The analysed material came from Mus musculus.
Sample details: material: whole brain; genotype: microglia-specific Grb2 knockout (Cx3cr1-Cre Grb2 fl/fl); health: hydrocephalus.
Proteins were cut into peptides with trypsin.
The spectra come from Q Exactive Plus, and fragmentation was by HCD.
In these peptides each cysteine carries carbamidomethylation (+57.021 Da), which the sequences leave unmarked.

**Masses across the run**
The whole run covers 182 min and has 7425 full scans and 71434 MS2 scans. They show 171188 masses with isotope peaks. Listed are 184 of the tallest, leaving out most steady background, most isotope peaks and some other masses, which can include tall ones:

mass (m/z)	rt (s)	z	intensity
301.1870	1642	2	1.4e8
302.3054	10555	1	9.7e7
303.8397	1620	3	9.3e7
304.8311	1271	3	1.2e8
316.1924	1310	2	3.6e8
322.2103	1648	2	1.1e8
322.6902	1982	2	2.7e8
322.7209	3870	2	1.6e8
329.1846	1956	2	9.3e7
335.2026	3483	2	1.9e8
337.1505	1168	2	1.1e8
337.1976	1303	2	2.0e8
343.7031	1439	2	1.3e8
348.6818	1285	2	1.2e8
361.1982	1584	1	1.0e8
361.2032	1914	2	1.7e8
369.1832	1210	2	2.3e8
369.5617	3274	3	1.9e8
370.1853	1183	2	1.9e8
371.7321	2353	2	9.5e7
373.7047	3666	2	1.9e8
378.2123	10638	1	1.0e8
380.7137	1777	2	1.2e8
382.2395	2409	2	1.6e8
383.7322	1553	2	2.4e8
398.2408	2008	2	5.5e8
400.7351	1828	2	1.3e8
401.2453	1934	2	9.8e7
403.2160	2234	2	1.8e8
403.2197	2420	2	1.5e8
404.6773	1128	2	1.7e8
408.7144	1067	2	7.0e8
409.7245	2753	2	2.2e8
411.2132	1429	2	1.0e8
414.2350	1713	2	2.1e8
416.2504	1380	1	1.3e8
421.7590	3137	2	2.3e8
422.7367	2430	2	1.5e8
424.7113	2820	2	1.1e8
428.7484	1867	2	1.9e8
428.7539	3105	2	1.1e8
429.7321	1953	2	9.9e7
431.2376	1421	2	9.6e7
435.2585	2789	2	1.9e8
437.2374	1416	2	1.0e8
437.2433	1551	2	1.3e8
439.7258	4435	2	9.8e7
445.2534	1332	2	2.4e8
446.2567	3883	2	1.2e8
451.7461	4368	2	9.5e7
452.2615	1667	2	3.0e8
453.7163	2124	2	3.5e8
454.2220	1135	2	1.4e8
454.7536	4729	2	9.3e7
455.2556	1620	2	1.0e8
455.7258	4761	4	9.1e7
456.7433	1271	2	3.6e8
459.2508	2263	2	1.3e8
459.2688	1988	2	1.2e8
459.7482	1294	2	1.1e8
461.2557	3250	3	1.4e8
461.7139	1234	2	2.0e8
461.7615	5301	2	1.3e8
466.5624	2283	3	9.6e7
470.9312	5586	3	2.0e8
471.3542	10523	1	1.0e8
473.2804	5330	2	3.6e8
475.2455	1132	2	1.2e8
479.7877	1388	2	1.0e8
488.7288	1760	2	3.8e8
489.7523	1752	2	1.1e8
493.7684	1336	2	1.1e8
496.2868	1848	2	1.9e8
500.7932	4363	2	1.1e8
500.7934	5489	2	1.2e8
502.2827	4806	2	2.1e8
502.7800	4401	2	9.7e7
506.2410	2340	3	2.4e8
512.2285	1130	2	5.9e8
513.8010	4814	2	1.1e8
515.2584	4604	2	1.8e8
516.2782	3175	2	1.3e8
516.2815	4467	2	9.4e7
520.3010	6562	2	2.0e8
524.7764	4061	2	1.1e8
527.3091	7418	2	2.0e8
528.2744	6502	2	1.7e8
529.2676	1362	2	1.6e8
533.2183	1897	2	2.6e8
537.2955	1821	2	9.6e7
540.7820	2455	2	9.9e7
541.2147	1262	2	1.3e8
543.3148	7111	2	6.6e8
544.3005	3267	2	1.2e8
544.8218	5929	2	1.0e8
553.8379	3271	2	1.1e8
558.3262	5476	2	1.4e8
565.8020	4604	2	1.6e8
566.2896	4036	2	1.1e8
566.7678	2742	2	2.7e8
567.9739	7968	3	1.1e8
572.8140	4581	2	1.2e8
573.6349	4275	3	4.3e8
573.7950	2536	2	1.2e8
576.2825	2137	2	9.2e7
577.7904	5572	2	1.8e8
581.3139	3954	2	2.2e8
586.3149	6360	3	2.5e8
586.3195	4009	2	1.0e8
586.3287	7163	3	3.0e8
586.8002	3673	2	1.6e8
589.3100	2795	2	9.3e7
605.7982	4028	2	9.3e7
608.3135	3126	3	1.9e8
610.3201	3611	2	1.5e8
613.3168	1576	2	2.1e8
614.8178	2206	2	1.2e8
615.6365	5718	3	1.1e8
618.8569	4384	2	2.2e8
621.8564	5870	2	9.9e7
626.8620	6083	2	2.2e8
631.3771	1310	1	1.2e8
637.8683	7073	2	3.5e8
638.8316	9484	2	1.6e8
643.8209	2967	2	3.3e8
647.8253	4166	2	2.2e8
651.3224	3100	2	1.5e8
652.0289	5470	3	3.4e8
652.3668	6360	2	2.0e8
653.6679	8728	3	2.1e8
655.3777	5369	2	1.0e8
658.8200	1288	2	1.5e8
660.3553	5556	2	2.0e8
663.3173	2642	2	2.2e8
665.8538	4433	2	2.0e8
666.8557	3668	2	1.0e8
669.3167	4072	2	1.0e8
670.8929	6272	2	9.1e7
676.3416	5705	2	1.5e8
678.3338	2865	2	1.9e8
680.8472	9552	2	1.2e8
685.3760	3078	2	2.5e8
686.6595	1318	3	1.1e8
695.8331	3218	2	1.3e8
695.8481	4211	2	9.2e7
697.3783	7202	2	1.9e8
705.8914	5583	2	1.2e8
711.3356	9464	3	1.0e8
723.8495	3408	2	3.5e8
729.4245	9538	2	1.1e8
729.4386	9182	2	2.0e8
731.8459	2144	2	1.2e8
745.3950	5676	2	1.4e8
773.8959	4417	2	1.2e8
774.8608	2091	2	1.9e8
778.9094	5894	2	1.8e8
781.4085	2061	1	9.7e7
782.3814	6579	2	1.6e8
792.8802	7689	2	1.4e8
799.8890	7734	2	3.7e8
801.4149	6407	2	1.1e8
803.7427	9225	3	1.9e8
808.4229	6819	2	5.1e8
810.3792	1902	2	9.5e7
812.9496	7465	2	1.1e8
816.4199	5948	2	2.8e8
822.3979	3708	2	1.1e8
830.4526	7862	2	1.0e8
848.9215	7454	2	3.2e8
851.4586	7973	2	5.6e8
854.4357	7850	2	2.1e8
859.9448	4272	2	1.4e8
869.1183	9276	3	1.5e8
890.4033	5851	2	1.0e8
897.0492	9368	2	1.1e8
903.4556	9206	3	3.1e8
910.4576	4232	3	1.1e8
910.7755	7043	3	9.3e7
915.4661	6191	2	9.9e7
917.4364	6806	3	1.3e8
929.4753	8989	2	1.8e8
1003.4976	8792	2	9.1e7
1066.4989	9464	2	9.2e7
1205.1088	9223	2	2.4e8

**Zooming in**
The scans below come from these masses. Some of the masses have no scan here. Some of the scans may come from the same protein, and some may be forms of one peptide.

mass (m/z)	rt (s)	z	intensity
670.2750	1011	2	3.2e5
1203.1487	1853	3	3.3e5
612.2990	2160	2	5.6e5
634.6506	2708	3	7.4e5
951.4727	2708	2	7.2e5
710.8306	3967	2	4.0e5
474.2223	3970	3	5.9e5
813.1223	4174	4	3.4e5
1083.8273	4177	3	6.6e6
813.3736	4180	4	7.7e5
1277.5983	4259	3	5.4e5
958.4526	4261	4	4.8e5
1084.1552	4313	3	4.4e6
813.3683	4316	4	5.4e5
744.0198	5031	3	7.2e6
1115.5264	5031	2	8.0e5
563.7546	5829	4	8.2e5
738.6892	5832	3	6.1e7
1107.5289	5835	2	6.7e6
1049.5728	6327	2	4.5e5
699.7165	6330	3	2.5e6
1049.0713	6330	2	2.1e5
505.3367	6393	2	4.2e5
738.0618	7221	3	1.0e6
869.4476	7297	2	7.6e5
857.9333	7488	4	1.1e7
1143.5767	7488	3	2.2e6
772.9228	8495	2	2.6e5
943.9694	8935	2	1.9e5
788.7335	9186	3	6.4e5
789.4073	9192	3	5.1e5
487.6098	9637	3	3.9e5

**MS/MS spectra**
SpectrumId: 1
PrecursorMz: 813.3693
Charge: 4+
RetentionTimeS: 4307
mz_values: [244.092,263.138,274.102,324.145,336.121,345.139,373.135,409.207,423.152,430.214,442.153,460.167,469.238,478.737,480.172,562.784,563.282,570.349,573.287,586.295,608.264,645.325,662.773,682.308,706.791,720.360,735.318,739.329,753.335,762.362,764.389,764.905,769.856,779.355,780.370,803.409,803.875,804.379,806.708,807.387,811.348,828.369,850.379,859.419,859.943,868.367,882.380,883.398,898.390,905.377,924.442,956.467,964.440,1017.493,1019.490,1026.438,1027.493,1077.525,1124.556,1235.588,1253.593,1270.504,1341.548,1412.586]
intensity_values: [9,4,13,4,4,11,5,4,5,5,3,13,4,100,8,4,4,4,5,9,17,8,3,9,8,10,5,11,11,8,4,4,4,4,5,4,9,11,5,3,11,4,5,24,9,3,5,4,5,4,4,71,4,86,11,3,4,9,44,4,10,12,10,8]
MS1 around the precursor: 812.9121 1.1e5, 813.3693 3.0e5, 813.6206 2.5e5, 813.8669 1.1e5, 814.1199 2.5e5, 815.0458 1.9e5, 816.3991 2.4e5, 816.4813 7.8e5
Peak identities: y7 (762.362); y8 (859.419); y8^2+ (430.214); y9 (956.467); y9^2+ (478.737); y10 (1027.493); y11 (1124.556); y11^2+ (562.784); y12 (1253.593); b3 (244.092); b4 (373.135); b5 (460.167); b8 (753.335); b9 (868.367); b11 (1026.438); b13 (1270.504); b14 (1341.548); b15 (1412.586); y12-H2O (1235.588); b5-H2O (442.153); a4 (345.139); int. GES (274.102); int. PPVN[Deamidated] (409.207); y11^2+ isotope (563.282)
Sequence: GEGESPPVN[Deamidated]GTDEAAGATGDAIEPAPPSQEAEAK
Posterior probability: 0.90
Close rivals: none
From: MARCKS-related protein (Marcksl1, P28667)

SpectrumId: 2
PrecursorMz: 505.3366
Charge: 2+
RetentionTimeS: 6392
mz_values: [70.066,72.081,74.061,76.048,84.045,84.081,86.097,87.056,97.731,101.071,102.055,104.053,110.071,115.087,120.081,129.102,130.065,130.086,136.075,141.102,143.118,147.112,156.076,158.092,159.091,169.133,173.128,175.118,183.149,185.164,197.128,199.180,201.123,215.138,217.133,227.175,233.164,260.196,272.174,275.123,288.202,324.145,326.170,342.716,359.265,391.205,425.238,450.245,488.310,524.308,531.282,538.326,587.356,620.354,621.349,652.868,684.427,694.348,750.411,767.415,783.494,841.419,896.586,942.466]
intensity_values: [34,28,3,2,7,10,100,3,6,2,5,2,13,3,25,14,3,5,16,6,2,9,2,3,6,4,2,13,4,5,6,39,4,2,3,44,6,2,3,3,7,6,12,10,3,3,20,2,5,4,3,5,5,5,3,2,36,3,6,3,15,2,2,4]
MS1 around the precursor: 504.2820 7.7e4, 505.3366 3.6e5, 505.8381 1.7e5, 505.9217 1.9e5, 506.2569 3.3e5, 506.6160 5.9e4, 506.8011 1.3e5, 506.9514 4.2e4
Peak identities: y1 (147.112); y2 (260.196); y3 (359.265); y4 (488.310); y6 (684.427); y6^2+ (342.716); y7 (783.494); y8 (896.586); b2 (227.175); y1-H2O (129.102); y1-NH3 (130.086); a2 (199.180); int. VP-CO (169.133); int. VP (197.128); int. PVE (326.170); int. VPVE (425.238); imm P (70.066); imm V (72.081); imm E-H2O (84.045); imm K-NH3 (84.081); imm L/I (86.097); imm E (102.055)
Sequence: ILVPVEVIK
Posterior probability: 0.99
Close rivals: none
From: Plexin-A4 (Plxna4, Q80UG2)

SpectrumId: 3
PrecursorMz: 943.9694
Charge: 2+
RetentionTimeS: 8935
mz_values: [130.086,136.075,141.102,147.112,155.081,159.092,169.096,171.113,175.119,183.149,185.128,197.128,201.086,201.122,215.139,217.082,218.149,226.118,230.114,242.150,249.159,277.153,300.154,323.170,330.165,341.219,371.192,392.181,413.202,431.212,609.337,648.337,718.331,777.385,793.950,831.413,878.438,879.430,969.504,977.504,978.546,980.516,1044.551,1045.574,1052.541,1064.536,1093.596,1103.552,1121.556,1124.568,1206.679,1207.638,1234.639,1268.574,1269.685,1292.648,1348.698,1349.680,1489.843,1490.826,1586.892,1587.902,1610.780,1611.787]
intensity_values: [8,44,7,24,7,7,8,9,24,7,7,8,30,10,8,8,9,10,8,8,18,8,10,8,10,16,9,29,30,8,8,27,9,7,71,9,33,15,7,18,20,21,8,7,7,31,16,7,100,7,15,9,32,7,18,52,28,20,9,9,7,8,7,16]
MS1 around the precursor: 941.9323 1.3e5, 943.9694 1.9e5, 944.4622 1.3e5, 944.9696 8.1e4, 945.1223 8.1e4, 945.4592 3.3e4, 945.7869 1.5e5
Peak identities: y1 (175.119); y6 (777.385); y7 (878.438); y8 (977.504); y9 (1064.536); y10 (1121.556); y11 (1234.639); y14 (1610.780); b2 (277.153); b3 (392.181); y10-H2O (1103.552); a2 (249.159); imm Y (136.075); imm W (159.092)
Sequence: LYDFNLGSVTESSLWR
Posterior probability: 0.99
Close rivals: none
From: VPS10 domain-containing receptor SorCS3 (Sorcs3, Q8VI51)
Probably co-isolated: TDITYPAGFMDVISIDK (2+, m/z 943.47): y1 (147.112); b2 (217.082); b3 (330.165); b4 (431.212); y10 (1124.568); y12 (1292.648)

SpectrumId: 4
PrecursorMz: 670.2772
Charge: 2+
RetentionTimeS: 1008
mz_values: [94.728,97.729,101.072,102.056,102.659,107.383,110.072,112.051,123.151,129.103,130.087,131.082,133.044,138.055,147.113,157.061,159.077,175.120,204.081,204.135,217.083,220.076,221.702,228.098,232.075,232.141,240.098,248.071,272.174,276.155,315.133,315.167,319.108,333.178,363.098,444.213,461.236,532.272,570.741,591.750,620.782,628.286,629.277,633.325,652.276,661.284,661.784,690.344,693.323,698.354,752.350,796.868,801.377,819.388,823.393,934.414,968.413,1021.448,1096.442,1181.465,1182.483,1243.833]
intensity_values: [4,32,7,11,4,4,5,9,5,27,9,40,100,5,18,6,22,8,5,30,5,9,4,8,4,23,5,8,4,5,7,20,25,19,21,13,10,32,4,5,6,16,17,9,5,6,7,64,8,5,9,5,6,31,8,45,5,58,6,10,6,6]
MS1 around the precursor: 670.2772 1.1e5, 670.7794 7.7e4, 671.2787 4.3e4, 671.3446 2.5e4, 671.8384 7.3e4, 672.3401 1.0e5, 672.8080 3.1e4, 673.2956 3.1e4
Peak identities: y1 (147.113); y2 (204.135); y3 (333.178); y4 (461.236); y5 (532.272); y6 (633.325); y7 (690.344); y8 (819.388); y9 (934.414); y10 (1021.448); b2 (159.077); b3 (319.108); y1-H2O (129.103); y1-NH3 (130.087); y3-H2O (315.167); y4-NH3 (444.213); y8-H2O (801.377); a2 (131.082); int. AC-CO (204.081); int. CS-CO (220.076); int. AC (232.075); int. CS (248.071); int. QEG (315.133); int. CSD (363.098); imm Q (101.072); imm E (102.056); imm C(cam) (133.044)
Sequence: SACSDEGTAQEGK
Posterior probability: 0.99
Close rivals: none
From: MARCKS-related protein (Marcksl1, P28667)

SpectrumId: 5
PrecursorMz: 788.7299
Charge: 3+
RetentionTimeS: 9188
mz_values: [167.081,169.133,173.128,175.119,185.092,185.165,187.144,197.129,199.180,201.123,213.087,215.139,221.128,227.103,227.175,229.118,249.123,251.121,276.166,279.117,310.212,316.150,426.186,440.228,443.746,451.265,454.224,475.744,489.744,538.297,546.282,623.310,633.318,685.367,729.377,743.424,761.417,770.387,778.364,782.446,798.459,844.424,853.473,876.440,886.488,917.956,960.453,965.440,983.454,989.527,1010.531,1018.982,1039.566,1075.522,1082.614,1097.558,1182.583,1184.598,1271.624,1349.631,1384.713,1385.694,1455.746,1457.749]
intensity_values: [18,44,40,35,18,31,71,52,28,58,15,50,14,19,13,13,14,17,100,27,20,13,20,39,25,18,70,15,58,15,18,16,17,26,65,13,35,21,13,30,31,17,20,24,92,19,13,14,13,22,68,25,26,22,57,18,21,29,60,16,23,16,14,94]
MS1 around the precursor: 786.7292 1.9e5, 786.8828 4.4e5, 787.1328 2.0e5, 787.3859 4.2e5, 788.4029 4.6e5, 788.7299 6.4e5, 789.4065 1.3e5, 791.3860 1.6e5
Peak identities: y1 (175.119); y2 (276.166); y5 (633.318); y6 (761.417); y7 (876.440); y8 (989.527); y12 (1457.749); y12^2+ (729.377); y14^2+ (844.424); y15^2+ (917.956); y17^2+ (1018.982); y18^2+ (1075.522); b2 (215.139); b2-H2O (197.129); b3-H2O (310.212); a2 (187.144); int. LSD (316.150)
Sequence: ITLSDFTEPEELLDKELDTR
Posterior probability: 0.99
Close rivals: none
From: VPS10 domain-containing receptor SorCS3 (Sorcs3, Q8VI51)

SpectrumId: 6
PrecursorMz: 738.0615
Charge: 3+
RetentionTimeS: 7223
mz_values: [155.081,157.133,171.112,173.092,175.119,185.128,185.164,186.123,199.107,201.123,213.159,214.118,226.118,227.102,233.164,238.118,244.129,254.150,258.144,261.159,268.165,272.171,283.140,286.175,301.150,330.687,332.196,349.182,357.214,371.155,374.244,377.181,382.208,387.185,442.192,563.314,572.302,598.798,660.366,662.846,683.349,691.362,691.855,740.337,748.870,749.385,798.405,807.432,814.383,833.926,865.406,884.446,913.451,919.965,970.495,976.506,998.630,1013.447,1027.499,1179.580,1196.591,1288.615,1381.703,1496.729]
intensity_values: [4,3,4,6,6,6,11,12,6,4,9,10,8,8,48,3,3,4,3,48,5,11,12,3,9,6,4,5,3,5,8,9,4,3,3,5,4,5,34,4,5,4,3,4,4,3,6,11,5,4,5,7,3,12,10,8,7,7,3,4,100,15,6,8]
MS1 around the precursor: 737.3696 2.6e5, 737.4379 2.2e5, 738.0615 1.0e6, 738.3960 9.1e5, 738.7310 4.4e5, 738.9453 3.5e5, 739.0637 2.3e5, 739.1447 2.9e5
Peak identities: y1 (175.119); y3 (349.182); y5 (563.314); y6 (660.366); y6^2+ (330.687); y7 (807.432); y8 (970.495); y10 (1196.591); y10^2+ (598.798); y11^2+ (662.846); y12 (1381.703); y12^2+ (691.362); y13 (1496.729); y13^2+ (748.870); y14^2+ (798.405); y15^2+ (833.926); y16^2+ (884.446); y17^2+ (919.965); y18^2+ (976.506); b2 (261.159); b3 (374.244); a2 (233.164); int. AT-H2O (155.081); int. IA-CO (157.133); int. AV (171.112); int. AT (173.092); int. IA (185.128); int. GK (186.123); int. PT (199.107); int. IS (201.123); int. ATA-H2O (226.118); int. PE (227.102); int. ATA (244.129); int. IAT-H2O (268.165); int. IAT (286.175); int. DGK (301.150); int. FIA (332.196); int. IATA (357.214); int. TAVD (387.185)
Sequence: LFIATAVDGKPEYFPTISSR
Posterior probability: 0.99
Close rivals: none
From: Plexin-A4 (Plxna4, Q80UG2)

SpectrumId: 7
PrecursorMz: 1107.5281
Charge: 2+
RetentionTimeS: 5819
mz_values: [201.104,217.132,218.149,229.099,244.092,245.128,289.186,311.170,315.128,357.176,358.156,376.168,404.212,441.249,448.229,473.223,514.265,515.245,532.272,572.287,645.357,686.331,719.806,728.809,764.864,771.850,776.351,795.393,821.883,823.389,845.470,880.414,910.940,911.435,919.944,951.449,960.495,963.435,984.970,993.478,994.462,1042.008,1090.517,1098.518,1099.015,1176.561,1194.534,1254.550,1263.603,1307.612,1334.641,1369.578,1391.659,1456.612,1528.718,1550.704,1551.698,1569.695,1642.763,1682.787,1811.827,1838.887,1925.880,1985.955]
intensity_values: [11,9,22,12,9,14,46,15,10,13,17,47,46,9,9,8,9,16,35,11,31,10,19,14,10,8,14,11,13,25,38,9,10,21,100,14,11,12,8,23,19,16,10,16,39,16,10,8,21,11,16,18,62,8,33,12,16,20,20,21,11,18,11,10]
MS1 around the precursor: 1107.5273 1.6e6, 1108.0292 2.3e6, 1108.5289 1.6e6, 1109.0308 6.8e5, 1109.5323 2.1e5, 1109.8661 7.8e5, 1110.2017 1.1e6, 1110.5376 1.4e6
Peak identities: y2 (218.149); y3 (289.186); y4 (404.212); y5 (532.272); y6 (645.357); y8 (845.470); y9 (960.495); y11 (1176.561); y12 (1263.603); y13 (1334.641); y14 (1391.659); y15 (1528.718); y15^2+ (764.864); y16 (1642.763); y16^2+ (821.883); y18 (1838.887); y18^2+ (919.944); y19 (1985.955); y19^2+ (993.478); y20^2+ (1042.008); b2 (229.099); b3 (376.168); b4 (473.223); b5 (572.287); b6 (686.331); b7 (823.389); b8 (880.414); b9 (951.449); b12 (1254.550); b13 (1369.578); b14 (1456.612); b14^2+ (728.809); b15 (1569.695); b16 (1682.787); b18 (1925.880); b18^2+ (963.435); y5-H2O (514.265); y5-NH3 (515.245); y18-H2O^2+ (910.940); y18-NH3^2+ (911.435); y19-NH3^2+ (984.970); b3-H2O (358.156); b14-H2O^2+ (719.806); b15-H2O (1551.698); b15-H2O^2+ (776.351); a2 (201.104); a7 (795.393); parent-H2O^2+ (1098.518); parent-NH3^2+ (1099.015); int. PF-CO (217.132); int. QD (244.092); int. PF (245.128); int. PVN (311.170); int. QDA (315.128); int. LQD (357.176); int. PFPV (441.249); int. PVNH (448.229)
Sequence: MPFPVNHGASSEDSLLQDAAK
Posterior probability: 0.99
Close rivals: none
From: Ubiquitin carboxyl-terminal hydrolase isozyme L1 (Uchl1, Q9R0P9)

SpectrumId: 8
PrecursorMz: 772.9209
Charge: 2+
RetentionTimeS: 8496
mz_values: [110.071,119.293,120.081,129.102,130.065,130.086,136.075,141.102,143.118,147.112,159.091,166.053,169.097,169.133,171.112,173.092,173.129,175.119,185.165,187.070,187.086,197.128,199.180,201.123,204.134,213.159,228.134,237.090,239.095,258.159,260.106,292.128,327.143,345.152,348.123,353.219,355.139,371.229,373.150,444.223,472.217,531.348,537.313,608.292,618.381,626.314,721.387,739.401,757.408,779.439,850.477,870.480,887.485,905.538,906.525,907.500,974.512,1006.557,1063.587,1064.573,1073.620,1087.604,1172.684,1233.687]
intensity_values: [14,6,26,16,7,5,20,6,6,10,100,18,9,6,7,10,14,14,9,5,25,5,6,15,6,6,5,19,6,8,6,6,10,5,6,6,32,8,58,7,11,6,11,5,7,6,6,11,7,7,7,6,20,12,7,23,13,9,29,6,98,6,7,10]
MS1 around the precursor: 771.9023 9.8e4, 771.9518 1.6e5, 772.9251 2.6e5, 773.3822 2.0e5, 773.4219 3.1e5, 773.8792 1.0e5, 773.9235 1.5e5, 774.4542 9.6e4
Peak identities: y1 (147.112); y2 (204.134); y5 (531.348); y6 (618.381); y11 (1073.620); y11^2+ (537.313); y12 (1172.684); b2 (187.070); b3 (373.150); b4 (472.217); y1-H2O (129.102); y1-NH3 (130.086); b3-H2O (355.139); a3 (345.152); a4 (444.223); int. PA-CO (141.102); int. LG-CO (143.118); int. PA (169.097); int. VP-CO (169.133); int. LG (171.112); int. SL-CO (173.129); int. VP (197.128); int. SL (201.123); imm W (159.091)
Sequence: EGWVPASSLSTLLGK
Posterior probability: 0.99
Close rivals: none
From: Guanine nucleotide exchange factor DBS (Mcf2l, Q64096)

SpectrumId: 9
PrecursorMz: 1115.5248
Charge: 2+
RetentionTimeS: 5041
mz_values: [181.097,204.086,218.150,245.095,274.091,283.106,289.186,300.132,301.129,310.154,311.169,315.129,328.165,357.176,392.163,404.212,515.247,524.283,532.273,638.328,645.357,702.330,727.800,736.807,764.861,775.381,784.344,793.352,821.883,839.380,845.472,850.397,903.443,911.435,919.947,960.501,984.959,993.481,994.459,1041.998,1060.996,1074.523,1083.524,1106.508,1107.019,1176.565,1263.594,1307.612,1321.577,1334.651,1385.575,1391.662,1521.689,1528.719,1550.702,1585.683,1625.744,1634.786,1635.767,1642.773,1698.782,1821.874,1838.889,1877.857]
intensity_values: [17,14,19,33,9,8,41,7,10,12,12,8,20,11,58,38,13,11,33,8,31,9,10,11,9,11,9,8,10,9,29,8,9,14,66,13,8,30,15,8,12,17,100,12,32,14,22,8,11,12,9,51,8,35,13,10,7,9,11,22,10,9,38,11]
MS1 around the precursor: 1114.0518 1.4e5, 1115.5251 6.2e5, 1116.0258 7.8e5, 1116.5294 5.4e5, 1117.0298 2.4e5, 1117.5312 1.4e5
Relative to scan 7, this peptide measures about 15.99 Da heavier. The peaks in common include that scan's y15, y15^2+, y16, y16^2+, y18, y18^2+, y19^2+ and y20^2+. Shifted by that mass: that scan's b2 to 245.095, b3 to 392.163, b6 to 702.330, b7 to 839.380, b13 to 1385.575.
Peak identities: y2 (218.150); y3 (289.186); y4 (404.212); y5 (532.273); y6 (645.357); y8 (845.472); y9 (960.501); y11 (1176.565); y12 (1263.594); y13 (1334.651); y14 (1391.662); y15 (1528.719); y15^2+ (764.861); y16 (1642.773); y16^2+ (821.883); y18 (1838.889); y18^2+ (919.947); y19^2+ (993.481); y20^2+ (1041.998); b2 (245.095); b3 (392.163); b6 (702.330); b7 (839.380); b13 (1385.575); b14^2+ (736.807); b15 (1585.683); b15^2+ (793.352); b16 (1698.782); y5-NH3 (515.247); y16-NH3 (1625.744); y18-NH3 (1821.874); y18-NH3^2+ (911.435); y19-NH3^2+ (984.959); b2-CH4SO (181.097); b3-CH4SO (328.165); b5-CH4SO (524.283); b6-CH4SO (638.328); b9-CH4SO (903.443); b13-CH4SO (1321.577); b14-H2O^2+ (727.800); b15-CH4SO (1521.689); b15-H2O^2+ (784.344); b16-CH4SO (1634.786); b18-CH4SO (1877.857); parent-CH4SO^2+ (1083.524); parent-H2O^2+ (1106.508); parent-NH3^2+ (1107.019); int. PVN (311.169); int. QDA (315.129); int. LQD (357.176)
Sequence: M[Oxidation]PFPVNHGASSEDSLLQDAAK
Posterior probability: 0.99
Close rivals: none
From: Ubiquitin carboxyl-terminal hydrolase isozyme L1 (Uchl1, Q9R0P9)

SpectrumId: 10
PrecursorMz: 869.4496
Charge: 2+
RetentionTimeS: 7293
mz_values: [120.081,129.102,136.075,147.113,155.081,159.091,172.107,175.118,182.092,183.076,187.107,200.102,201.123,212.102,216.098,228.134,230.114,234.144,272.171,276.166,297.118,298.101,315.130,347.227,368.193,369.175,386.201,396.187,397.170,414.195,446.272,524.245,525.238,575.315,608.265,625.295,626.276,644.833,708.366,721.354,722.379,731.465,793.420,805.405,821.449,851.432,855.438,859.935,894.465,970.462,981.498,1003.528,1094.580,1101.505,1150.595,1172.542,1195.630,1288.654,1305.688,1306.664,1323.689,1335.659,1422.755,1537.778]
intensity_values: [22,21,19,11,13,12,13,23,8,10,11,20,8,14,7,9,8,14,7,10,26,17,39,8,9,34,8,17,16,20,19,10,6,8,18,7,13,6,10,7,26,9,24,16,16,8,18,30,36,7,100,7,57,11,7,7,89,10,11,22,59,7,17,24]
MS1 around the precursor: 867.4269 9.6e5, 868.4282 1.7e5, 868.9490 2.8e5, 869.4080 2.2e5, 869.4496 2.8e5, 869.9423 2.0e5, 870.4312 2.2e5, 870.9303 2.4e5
Peak identities: no assignments
Sequence: unidentified

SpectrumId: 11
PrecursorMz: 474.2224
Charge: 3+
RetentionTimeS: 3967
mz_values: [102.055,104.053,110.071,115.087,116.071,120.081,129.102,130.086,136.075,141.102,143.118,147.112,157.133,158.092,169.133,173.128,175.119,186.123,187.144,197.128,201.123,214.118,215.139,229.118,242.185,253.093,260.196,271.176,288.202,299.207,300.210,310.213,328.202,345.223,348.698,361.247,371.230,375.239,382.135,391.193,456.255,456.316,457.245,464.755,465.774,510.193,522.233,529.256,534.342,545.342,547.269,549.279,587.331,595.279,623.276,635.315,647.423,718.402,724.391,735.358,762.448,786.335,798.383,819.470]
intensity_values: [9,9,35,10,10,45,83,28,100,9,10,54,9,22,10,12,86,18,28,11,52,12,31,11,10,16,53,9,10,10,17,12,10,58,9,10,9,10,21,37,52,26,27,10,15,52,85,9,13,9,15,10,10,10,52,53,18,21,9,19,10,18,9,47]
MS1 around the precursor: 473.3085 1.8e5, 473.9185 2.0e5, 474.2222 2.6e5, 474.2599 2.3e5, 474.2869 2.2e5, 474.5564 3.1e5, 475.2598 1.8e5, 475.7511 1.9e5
Peak identities: y1 (175.119); y3 (391.193); y4 (522.233); y5 (635.315); y6 (798.383); b2 (253.093); b3 (382.135); b4 (510.193); b5 (623.276); b6 (786.335); y1-NH3 (158.092); a5 (595.279); imm E (102.055); imm M (104.053); imm H (110.071); imm Y (136.075)
Sequence: DHEQLYIMSER
Posterior probability: 0.99
Close rivals: none
From: Plexin-A4 (Plxna4, Q80UG2)

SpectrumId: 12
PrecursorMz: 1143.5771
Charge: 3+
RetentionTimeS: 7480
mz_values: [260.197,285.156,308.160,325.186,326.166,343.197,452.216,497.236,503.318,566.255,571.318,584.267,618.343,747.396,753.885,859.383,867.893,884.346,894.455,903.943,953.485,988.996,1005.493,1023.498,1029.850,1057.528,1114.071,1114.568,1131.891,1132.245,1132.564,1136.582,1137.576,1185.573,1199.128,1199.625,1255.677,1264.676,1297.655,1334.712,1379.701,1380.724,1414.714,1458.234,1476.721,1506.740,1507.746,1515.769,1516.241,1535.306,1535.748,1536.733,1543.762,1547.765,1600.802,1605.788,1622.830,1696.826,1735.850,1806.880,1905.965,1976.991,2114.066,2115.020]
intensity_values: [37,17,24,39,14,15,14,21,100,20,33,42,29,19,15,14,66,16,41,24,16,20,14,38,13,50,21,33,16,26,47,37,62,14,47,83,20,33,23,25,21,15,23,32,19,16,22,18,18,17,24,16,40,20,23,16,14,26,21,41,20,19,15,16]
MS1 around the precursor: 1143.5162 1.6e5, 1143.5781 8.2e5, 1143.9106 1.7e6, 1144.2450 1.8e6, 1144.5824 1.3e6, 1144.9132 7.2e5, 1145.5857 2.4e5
Peak identities: y2 (260.197); y5 (503.318); y6 (618.343); y7 (747.396); y8 (894.455); y9 (1023.498); y10 (1136.582); y11 (1264.676); y12 (1379.701); y13 (1507.746); y15 (1735.850); y16 (1806.880); y16^2+ (903.943); y17 (1905.965); y17^2+ (953.485); y18 (1976.991); y18^2+ (988.996); y19 (2114.066); y19^2+ (1057.528); y20^2+ (1114.071); y22^2+ (1199.128); y23^2+ (1255.677); y25^2+ (1334.712); y26^2+ (1414.714); y27^2+ (1458.234); y29^2+ (1543.762); b3 (343.197); b16 (1622.830); b29^2+ (1535.748); y9-H2O (1005.493); b3-H2O (325.186); b3-NH3 (326.166); b5-NH3 (497.236); b6-NH3 (584.267); b12-NH3 (1185.573); b13-H2O (1297.655); b15-NH3 (1506.740); b16-NH3 (1605.788); parent-H2O^3+ (1137.576); int. IGN (285.156); y20^2+ isotope (1114.568); y22^2+ isotope (1199.625)
Sequence: QTIGNSCGTIGLIHAVANNQDKLEFEDGSVLK
Posterior probability: 0.99
Close rivals: none
From: Ubiquitin carboxyl-terminal hydrolase isozyme L1 (Uchl1, Q9R0P9)

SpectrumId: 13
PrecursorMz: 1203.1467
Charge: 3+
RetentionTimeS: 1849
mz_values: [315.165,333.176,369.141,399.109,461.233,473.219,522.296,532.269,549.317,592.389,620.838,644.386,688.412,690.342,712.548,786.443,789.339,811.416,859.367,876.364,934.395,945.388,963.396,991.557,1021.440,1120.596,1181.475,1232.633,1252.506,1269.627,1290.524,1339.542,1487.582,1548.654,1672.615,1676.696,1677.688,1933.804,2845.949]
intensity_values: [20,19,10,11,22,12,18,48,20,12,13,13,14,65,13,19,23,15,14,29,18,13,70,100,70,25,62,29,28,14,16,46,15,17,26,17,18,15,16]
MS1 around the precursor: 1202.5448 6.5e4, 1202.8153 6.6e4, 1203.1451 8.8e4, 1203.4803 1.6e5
Peak identities: y3 (333.176); y4 (461.233); y5 (532.269); y7 (690.342); y9 (934.395); y10 (1021.440); y11 (1181.475); y12 (1252.506); y13 (1339.542); y16 (1672.615); b3 (315.165); b9 (789.339); b10 (876.364); b11 (963.396); b14 (1290.524); b16 (1548.654); b17 (1676.696); b19 (1933.804); b11-H2O (945.388); b17 isotope (1677.688)
Sequence: KEGGGDSSASSPTEEEQEQGEM[Oxidation]SACSDEGTAQEGK as its M+2 isotope
Posterior probability: 0.95
Close rivals: none
From: MARCKS-related protein (Marcksl1, P28667)

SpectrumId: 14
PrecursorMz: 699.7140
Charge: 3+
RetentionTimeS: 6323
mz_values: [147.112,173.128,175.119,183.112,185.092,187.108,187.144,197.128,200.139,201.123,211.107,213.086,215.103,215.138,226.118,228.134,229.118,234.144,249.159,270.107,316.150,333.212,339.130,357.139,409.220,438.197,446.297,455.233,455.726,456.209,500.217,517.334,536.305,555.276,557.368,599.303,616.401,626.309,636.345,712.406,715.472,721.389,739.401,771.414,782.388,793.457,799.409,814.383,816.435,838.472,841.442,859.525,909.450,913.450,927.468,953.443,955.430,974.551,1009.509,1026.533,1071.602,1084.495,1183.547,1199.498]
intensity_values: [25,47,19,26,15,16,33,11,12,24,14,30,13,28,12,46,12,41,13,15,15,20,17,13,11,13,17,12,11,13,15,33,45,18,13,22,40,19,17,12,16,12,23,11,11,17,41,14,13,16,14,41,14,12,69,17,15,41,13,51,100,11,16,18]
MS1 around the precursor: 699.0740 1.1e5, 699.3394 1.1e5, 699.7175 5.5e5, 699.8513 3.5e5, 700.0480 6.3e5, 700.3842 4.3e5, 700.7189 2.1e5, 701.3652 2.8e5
Peak identities: y1 (147.112); y2 (234.144); y3 (333.212); y4 (446.297); y5 (517.334); y6 (616.401); y7 (715.472); y9 (859.525); y10 (974.551); y11 (1071.602); y11^2+ (536.305); b2 (228.134); b6 (636.345); b7 (799.409); b8 (927.468); b9 (1026.533); y4-NH3^2+ (215.138); b2-NH3 (211.107); b7-NH3 (782.388); b8-H2O (909.450); b8-H2O^2+ (455.233); b8-NH3^2+ (455.726); b9-NH3 (1009.509); a2 (200.139); a7 (771.414); int. TV-CO (173.128); int. TV-H2O (183.112); int. PD-CO (185.092); int. SV (187.108); int. VP (197.128); int. TV (201.123); int. PD (213.086); int. PDG (270.107); int. PDGS (357.139); int. TVAH (409.220); int. PDGSV (456.209); int. PDGSVV (555.276)
Sequence: LNTVAHYQVPDGSVVALVSK
Posterior probability: 0.99
Close rivals: none
From: Plexin-A4 (Plxna4, Q80UG2)

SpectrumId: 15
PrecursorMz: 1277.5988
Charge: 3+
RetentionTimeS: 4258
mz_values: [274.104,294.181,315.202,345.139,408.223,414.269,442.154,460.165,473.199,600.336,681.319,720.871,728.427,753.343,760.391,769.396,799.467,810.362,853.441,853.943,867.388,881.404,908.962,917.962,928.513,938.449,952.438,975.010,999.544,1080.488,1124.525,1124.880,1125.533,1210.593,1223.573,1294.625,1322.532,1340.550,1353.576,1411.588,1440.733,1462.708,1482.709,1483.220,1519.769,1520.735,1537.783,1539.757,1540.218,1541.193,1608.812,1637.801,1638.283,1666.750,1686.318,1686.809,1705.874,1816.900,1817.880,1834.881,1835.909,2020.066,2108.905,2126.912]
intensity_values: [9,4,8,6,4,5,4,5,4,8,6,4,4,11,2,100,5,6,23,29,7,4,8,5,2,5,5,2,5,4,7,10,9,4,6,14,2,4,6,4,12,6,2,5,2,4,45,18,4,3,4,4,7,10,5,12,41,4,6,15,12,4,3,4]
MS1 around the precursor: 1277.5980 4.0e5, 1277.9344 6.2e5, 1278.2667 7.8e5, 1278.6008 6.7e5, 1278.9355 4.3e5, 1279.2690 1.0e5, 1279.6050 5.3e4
Peak identities: y3 (315.202); y4 (414.269); y6 (600.336); y7 (728.427); y8 (799.467); y9 (928.513); y10 (999.544); y14 (1440.733); y14^2+ (720.871); y15 (1537.783); y15^2+ (769.396); y16 (1608.812); y17 (1705.874); y17^2+ (853.441); y18^2+ (917.962); y25^2+ (1210.593); y31^2+ (1482.709); y34^2+ (1637.801); y35^2+ (1686.318); b5 (460.165); b8 (753.343); b9 (867.388); b14 (1340.550); b15 (1411.588); y15-H2O (1519.769); y15-H2O^2+ (760.391); y18-H2O (1816.900); y18-NH3 (1817.880); y18-H2O^2+ (908.962); b5-H2O (442.154); b14-H2O (1322.532); b23-NH3 (2108.905); int. GES (274.104); int. PPV (294.181); int. SQE (345.139); int. PPVN (408.223); y17^2+ isotope (853.943); y31^2+ isotope (1483.220); y35^2+ isotope (1686.809)
Sequence: GEGESPPVNGTDEAAGATGDAIEPAPPSQEAEAKGEVAPK
Posterior probability: 0.90
Close rivals: none
From: MARCKS-related protein (Marcksl1, P28667)

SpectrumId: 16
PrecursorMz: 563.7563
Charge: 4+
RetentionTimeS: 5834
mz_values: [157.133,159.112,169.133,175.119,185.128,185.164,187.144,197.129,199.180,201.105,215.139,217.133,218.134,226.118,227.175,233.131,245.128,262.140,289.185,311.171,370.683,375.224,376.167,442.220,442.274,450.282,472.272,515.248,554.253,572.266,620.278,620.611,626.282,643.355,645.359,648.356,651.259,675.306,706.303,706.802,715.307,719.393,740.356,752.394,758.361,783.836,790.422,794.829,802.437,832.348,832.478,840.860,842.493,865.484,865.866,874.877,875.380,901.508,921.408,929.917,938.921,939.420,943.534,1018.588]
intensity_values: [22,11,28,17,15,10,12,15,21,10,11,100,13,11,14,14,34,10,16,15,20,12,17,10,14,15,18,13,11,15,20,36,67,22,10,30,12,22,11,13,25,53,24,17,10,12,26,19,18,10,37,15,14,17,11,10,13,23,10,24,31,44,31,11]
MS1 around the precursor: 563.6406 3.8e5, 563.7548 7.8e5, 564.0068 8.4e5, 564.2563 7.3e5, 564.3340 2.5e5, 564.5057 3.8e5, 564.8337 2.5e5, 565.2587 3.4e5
Peak identities: y3 (289.185); y6 (645.359); y14^2+ (715.307); y15^2+ (783.836); y16^2+ (840.860); y18^2+ (938.921); y18^3+ (626.282); y19^3+ (675.306); b3 (376.167); y5-NH3 (515.248); y14-H2O^2+ (706.303); y14-NH3^2+ (706.802); y16-NH3^2+ (832.348); y18-H2O^2+ (929.917); b11-H2O^2+ (554.253); a2 (201.105); int. PVN (311.171); y18^2+ isotope (939.420)
Sequence: MPFPVNHGASSEDSLLQDAAK with a potassium ion in place of a proton (+37.956 Da) (unlocalised)
Posterior probability: 0.40
Close rivals: none
From: Ubiquitin carboxyl-terminal hydrolase isozyme L1 (Uchl1, Q9R0P9), if the peptide is right

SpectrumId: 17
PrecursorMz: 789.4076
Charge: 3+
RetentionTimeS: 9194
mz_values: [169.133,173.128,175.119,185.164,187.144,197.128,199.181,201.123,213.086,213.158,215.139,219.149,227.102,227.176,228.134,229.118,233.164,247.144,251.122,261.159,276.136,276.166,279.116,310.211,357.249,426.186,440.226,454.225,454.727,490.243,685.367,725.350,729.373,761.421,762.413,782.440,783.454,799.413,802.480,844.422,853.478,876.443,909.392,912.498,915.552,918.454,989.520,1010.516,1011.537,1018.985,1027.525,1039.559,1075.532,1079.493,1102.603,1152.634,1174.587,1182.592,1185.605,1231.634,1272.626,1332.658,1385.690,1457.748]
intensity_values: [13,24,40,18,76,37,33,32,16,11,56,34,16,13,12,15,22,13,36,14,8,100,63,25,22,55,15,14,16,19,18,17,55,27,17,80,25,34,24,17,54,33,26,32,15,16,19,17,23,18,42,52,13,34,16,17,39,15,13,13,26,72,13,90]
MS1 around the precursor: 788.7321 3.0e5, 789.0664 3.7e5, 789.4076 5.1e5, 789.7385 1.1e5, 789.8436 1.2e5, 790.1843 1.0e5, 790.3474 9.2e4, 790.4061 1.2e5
Peak identities: y1 (175.119); y2 (276.166); y6 (761.421); y7 (876.443); y8 (989.520); y9 (1102.603); y10 (1231.634); y12 (1457.748); y12^2+ (729.373); y14^2+ (844.422); y17^2+ (1018.985); y18^2+ (1075.532); b2 (215.139); b2-H2O (197.128); b3-H2O (310.211); a2 (187.144); parent^2+ (1182.592)
Sequence: ITLSDFTEPEELLDKELDTR as its M+2 isotope
Posterior probability: 0.90
Close rivals: none
From: VPS10 domain-containing receptor SorCS3 (Sorcs3, Q8VI51)

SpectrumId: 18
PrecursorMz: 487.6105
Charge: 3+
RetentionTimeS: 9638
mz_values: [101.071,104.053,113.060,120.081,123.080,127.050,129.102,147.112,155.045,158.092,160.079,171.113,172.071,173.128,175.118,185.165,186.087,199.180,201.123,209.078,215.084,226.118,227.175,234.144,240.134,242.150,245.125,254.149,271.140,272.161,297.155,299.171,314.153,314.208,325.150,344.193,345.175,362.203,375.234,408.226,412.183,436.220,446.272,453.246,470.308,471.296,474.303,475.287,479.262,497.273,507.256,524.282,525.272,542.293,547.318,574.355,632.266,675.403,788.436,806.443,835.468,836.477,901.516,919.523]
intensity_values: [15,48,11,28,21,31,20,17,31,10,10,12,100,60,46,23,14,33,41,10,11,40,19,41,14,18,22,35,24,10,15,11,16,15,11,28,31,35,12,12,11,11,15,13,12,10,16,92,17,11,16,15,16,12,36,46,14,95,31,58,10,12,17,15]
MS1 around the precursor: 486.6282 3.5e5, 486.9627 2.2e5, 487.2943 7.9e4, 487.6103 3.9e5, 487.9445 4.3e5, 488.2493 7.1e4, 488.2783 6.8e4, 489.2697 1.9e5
Peak identities: y1 (147.112); y2 (234.144); y3 (362.203); y4 (475.287); y5 (574.355); y6 (675.403); y7 (806.443); y8 (919.523); b2 (172.071); b3 (271.140); b6 (542.293); y1-H2O (129.102); y3-H2O (344.193); y3-NH3 (345.175); y7-H2O (788.436); y8-H2O (901.516); b2-NH3 (155.045); b4-NH3 (325.150); b5-NH3 (412.183); b6-H2O (524.282); int. VA (171.113); int. SL-CO (173.128); int. LI-CO (199.180); int. SL (201.123); int. LI (227.175); int. LQ (242.150); int. ASL-H2O (254.149); int. ASL (272.161); int. SLI (314.208); imm Q (101.071); imm M (104.053)
Sequence: GNVASLIMTVLQSK
Posterior probability: 0.99
Close rivals: none
From: Plexin-A4 (Plxna4, Q80UG2)

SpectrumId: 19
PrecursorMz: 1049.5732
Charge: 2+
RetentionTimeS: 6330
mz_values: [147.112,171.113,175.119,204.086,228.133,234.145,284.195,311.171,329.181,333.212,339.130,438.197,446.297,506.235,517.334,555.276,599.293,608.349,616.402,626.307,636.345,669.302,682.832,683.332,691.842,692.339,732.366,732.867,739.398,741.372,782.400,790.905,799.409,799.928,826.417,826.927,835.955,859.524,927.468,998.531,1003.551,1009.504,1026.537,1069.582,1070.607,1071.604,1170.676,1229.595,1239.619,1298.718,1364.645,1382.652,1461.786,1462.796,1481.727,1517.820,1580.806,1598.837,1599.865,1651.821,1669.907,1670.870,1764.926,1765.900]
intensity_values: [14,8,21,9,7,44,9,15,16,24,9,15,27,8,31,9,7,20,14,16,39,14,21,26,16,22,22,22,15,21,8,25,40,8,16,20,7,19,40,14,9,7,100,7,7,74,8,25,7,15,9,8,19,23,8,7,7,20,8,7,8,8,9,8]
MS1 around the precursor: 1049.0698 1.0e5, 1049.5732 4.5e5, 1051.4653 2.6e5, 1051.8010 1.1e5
Peak identities: y1 (147.112); y2 (234.145); y3 (333.212); y4 (446.297); y5 (517.334); y6 (616.402); y9 (859.524); y11 (1071.604); y12 (1170.676); y13 (1298.718); y14 (1461.786); y15 (1598.837); y15^2+ (799.928); b2 (228.133); b3 (329.181); b6 (636.345); b7 (799.409); b8 (927.468); b9 (1026.537); b13^2+ (691.842); b14 (1481.727); b14^2+ (741.372); b15 (1580.806); b15^2+ (790.905); b16^2+ (826.417); b17 (1764.926); y16-NH3^2+ (826.927); b3-H2O (311.171); b9-NH3 (1009.504); b13-H2O (1364.645); b13-H2O^2+ (682.832); b13-NH3^2+ (683.332); b14-H2O^2+ (732.366); b14-NH3^2+ (732.867); b15-NH3^2+ (782.400); a6 (608.349); int. VA (171.113); int. VAL (284.195); int. PDGSVV (555.276); b13^2+ isotope (692.339); y14 isotope (1462.796)
Sequence: LNTVAHYQVPDGSVVALVSK as its M+1 isotope
Posterior probability: 0.99
Close rivals: none
From: Plexin-A4 (Plxna4, Q80UG2)

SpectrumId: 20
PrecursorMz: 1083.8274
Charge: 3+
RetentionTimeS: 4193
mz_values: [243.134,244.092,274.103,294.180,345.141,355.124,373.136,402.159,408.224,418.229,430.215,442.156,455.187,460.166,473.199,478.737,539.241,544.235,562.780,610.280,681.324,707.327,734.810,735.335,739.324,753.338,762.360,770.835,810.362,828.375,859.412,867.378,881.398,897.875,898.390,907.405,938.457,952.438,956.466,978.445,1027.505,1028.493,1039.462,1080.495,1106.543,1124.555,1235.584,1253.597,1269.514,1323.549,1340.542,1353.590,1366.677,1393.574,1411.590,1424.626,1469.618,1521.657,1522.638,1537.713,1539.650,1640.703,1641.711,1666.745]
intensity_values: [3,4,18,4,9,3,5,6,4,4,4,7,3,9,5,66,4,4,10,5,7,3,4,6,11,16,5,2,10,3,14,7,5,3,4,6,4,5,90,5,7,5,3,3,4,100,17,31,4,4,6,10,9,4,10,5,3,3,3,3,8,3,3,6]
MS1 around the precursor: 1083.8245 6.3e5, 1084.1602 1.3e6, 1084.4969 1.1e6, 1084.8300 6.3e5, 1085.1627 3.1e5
Compared with scan 1, this peptide measures about 0.99 Da lighter. Recurring here: that scan's y8, y8^2+, y9, y9^2+, y10, y11, y11^2+ and y12. Moved by the same mass: scan 1's b9 to 867.378, b13 to 1269.514, b15 to 1411.590.
Peak identities: y4 (418.229); y7 (762.360); y8 (859.412); y8^2+ (430.215); y9 (956.466); y9^2+ (478.737); y10 (1027.505); y11 (1124.555); y11^2+ (562.780); y12 (1253.597); y13 (1366.677); b3 (244.092); b4 (373.136); b5 (460.166); b8 (753.338); b9 (867.378); b13 (1269.514); b15 (1411.590); b17 (1539.650); b18 (1640.703); y9-H2O (938.457); y11-H2O (1106.543); y12-H2O (1235.584); b4-H2O (355.124); b5-H2O (442.156); b8-H2O (735.335); b15-H2O (1393.574); a4 (345.141); int. IE (243.134); int. GES (274.103); int. PPV (294.180); int. PPVN (408.224); int. PPSQE (539.241); int. PPSQEA (610.280); b18 isotope (1641.711)
Sequence: GEGESPPVNGTDEAAGATGDAIEPAPPSQEAEAK
Posterior probability: 0.99
Close rivals: none
From: MARCKS-related protein (Marcksl1, P28667)

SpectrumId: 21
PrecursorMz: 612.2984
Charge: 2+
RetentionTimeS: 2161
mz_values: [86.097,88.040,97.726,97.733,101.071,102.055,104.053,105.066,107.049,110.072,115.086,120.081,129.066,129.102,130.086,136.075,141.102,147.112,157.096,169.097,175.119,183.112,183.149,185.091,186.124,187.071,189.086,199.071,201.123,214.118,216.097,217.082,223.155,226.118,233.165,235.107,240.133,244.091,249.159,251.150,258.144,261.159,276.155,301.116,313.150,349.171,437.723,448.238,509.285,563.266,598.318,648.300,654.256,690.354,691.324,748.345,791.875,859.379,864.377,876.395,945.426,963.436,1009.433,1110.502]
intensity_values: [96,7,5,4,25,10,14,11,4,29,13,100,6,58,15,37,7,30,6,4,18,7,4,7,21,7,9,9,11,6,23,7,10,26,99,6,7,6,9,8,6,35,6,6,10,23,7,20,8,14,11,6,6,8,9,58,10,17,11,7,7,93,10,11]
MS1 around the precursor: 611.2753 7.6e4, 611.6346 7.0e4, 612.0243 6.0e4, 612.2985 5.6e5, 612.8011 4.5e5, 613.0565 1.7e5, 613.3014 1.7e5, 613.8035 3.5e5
Peak identities: y1 (147.112); y3 (349.171); y4 (448.238); y5 (563.266); y6 (691.324); y7 (748.345); y8 (876.395); y9 (963.436); y10 (1110.502); b2 (261.159); y1-H2O (129.102); y1-NH3 (130.086); y8-NH3 (859.379); b9-NH3 (945.426); a2 (233.165); int. SQ (216.097); int. FS (235.107); int. QD (244.091); int. GQD (301.116); imm L/I (86.097); imm D (88.040); imm Q (101.071); imm F (120.081)
Sequence: LFSQGQDVSDK
Posterior probability: 0.99
Close rivals: none
From: Afadin (Afdn, Q9QZQ1)

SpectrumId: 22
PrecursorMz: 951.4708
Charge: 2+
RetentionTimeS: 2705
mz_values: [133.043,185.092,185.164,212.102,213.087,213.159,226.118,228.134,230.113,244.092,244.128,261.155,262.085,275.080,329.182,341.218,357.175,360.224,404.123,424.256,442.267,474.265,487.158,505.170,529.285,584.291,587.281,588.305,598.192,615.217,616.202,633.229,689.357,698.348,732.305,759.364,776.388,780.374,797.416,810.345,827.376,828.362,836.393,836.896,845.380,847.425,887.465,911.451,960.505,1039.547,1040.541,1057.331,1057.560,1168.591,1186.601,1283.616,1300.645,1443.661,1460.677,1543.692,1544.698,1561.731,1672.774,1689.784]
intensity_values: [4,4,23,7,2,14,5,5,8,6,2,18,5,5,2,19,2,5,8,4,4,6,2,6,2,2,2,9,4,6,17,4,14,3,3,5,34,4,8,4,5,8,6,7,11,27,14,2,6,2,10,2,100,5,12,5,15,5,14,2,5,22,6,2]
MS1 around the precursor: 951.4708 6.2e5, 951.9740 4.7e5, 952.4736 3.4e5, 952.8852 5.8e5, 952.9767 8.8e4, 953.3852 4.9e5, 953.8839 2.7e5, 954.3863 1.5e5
Peak identities: y2 (261.155); y3 (360.224); y4 (474.265); y5 (588.305); y6 (689.357); y7 (776.388); y8 (847.425); y9 (960.505); y10 (1057.560); y10^2+ (529.285); y11 (1186.601); y12 (1300.645); y13 (1460.677); y14 (1561.731); y15 (1689.784); b2 (213.159); b3 (341.218); b4 (442.267); b7 (845.380); y2-NH3 (244.128); y7-NH3 (759.364); y10-H2O (1039.547); y10-NH3 (1040.541); y11-H2O (1168.591); y12-NH3 (1283.616); y13-NH3 (1443.661); y14-NH3 (1544.698); y15-H2O^2+ (836.393); b4-H2O (424.256); b7-H2O (827.376); a2 (185.164); int. QT-H2O (212.102); int. VQ (228.134); int. QT (230.113); int. NE (244.092); int. TC (262.085); int. CN (275.080); int. VQT (329.182); int. CNE (404.123); int. TCNE (505.170); imm C(cam) (133.043); y15-H2O^2+ isotope (836.896)
Sequence: IVQTCNEPLASTNNVNK
Posterior probability: 0.99
Close rivals: none
From: Plexin-A4 (Plxna4, Q80UG2)

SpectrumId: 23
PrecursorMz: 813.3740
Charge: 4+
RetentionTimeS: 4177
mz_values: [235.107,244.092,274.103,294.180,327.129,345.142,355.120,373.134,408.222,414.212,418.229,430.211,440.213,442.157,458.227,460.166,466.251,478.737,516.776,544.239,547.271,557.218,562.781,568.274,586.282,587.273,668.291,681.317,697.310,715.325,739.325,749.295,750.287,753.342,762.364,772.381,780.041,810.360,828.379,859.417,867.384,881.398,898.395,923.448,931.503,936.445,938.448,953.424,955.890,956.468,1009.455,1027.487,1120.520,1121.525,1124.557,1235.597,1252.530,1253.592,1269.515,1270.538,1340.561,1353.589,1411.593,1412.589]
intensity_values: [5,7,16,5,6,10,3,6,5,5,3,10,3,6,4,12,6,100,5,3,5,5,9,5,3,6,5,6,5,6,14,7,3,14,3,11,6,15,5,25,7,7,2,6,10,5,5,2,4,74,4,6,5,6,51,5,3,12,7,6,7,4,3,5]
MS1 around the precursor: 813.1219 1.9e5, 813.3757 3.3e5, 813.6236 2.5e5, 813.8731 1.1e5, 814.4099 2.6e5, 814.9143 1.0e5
Peak identities: y4 (418.229); y5 (547.271); y7 (762.364); y8 (859.417); y8^2+ (430.211); y9 (956.468); y9^2+ (478.737); y11 (1124.557); y11^2+ (562.781); y12 (1253.592); b3 (244.092); b4 (373.134); b5 (460.166); b6 (557.218); b8 (753.342); b9 (867.384); b13 (1269.515); b14 (1340.561); b15 (1411.593); y9-H2O (938.448); y12-H2O (1235.597); b4-H2O (355.120); b5-H2O (442.157); a4 (345.142); int. GES (274.103); int. PPV (294.180); int. PPVN (408.222); b15 isotope (1412.589)
Sequence: GEGESPPVNGTDEAAGATGDAIEPAPPSQEAEAK as its M+1 isotope
Posterior probability: 0.99
Close rivals: none
From: MARCKS-related protein (Marcksl1, P28667)

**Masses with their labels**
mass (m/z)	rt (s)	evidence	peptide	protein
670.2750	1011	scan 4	SACSDEGTAQEGK	Marcksl1
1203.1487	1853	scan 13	KEGGGDSSASSPTEEEQEQGEM[Oxidation]SACSDEGTAQEGK as its M+2 isotope	Marcksl1
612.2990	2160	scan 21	LFSQGQDVSDK	Afdn
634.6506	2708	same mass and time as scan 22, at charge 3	IVQTCNEPLASTNNVNK	Plxna4
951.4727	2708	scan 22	IVQTCNEPLASTNNVNK	Plxna4
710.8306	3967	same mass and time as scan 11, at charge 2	DHEQLYIMSER	Plxna4
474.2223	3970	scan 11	DHEQLYIMSER	Plxna4
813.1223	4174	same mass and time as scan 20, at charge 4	GEGESPPVNGTDEAAGATGDAIEPAPPSQEAEAK	Marcksl1
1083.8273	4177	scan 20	GEGESPPVNGTDEAAGATGDAIEPAPPSQEAEAK	Marcksl1
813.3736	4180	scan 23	GEGESPPVNGTDEAAGATGDAIEPAPPSQEAEAK as its M+1 isotope	Marcksl1
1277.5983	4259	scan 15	GEGESPPVNGTDEAAGATGDAIEPAPPSQEAEAKGEVAPK	Marcksl1
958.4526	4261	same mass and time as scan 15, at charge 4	GEGESPPVNGTDEAAGATGDAIEPAPPSQEAEAKGEVAPK	Marcksl1
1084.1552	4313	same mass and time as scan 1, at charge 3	GEGESPPVN[Deamidated]GTDEAAGATGDAIEPAPPSQEAEAK	Marcksl1
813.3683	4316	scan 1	GEGESPPVN[Deamidated]GTDEAAGATGDAIEPAPPSQEAEAK	Marcksl1
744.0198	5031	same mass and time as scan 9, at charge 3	M[Oxidation]PFPVNHGASSEDSLLQDAAK	Uchl1
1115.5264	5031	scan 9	M[Oxidation]PFPVNHGASSEDSLLQDAAK	Uchl1
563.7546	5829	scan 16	MPFPVNHGASSEDSLLQDAAK, carrying a potassium ion in place of a proton (+37.956 Da) at an undetermined site (only a guess)	Uchl1, if the peptide is right
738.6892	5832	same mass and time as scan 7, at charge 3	MPFPVNHGASSEDSLLQDAAK	Uchl1
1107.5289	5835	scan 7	MPFPVNHGASSEDSLLQDAAK	Uchl1
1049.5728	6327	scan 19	LNTVAHYQVPDGSVVALVSK as its M+1 isotope	Plxna4
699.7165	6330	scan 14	LNTVAHYQVPDGSVVALVSK	Plxna4
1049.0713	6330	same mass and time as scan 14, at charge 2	LNTVAHYQVPDGSVVALVSK	Plxna4
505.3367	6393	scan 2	ILVPVEVIK	Plxna4
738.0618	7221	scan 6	LFIATAVDGKPEYFPTISSR	Plxna4
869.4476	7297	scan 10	unknown	-
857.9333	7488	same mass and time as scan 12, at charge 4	QTIGNSCGTIGLIHAVANNQDKLEFEDGSVLK	Uchl1
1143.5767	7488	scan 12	QTIGNSCGTIGLIHAVANNQDKLEFEDGSVLK	Uchl1
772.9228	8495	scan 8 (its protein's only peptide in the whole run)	EGWVPASSLSTLLGK	Mcf2l (rests on one peptide)
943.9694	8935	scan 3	LYDFNLGSVTESSLWR	Sorcs3
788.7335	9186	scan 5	ITLSDFTEPEELLDKELDTR	Sorcs3
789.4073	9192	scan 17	ITLSDFTEPEELLDKELDTR as its M+2 isotope	Sorcs3
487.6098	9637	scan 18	GNVASLIMTVLQSK	Plxna4

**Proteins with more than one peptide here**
- Scans 1, 4, 13, 15, 20 and 23: 4 peptides of MARCKS-related protein (Marcksl1, P28667). These scans cover residues 44-83 and 110-144 of its 200 residues.
- Scans 2, 6, 11, 14, 18, 19 and 22: 6 peptides of Plexin-A4 (Plxna4, Q80UG2). These scans cover residues 99-115, 182-201, 489-499, 709-717, 1383-1396 and 1580-1599 of its 1893 residues.
- Scans 3, 5 and 17: 2 peptides of VPS10 domain-containing receptor SorCS3 (Sorcs3, Q8VI51). These scans cover residues 214-229 and 1177-1196 of its 1219 residues.
- Scans 7, 9 and 12: 2 peptides of Ubiquitin carboxyl-terminal hydrolase isozyme L1 (Uchl1, Q9R0P9). These scans cover residues 84-115 and 179-199 of its 223 residues. Scan 16 may belong here too.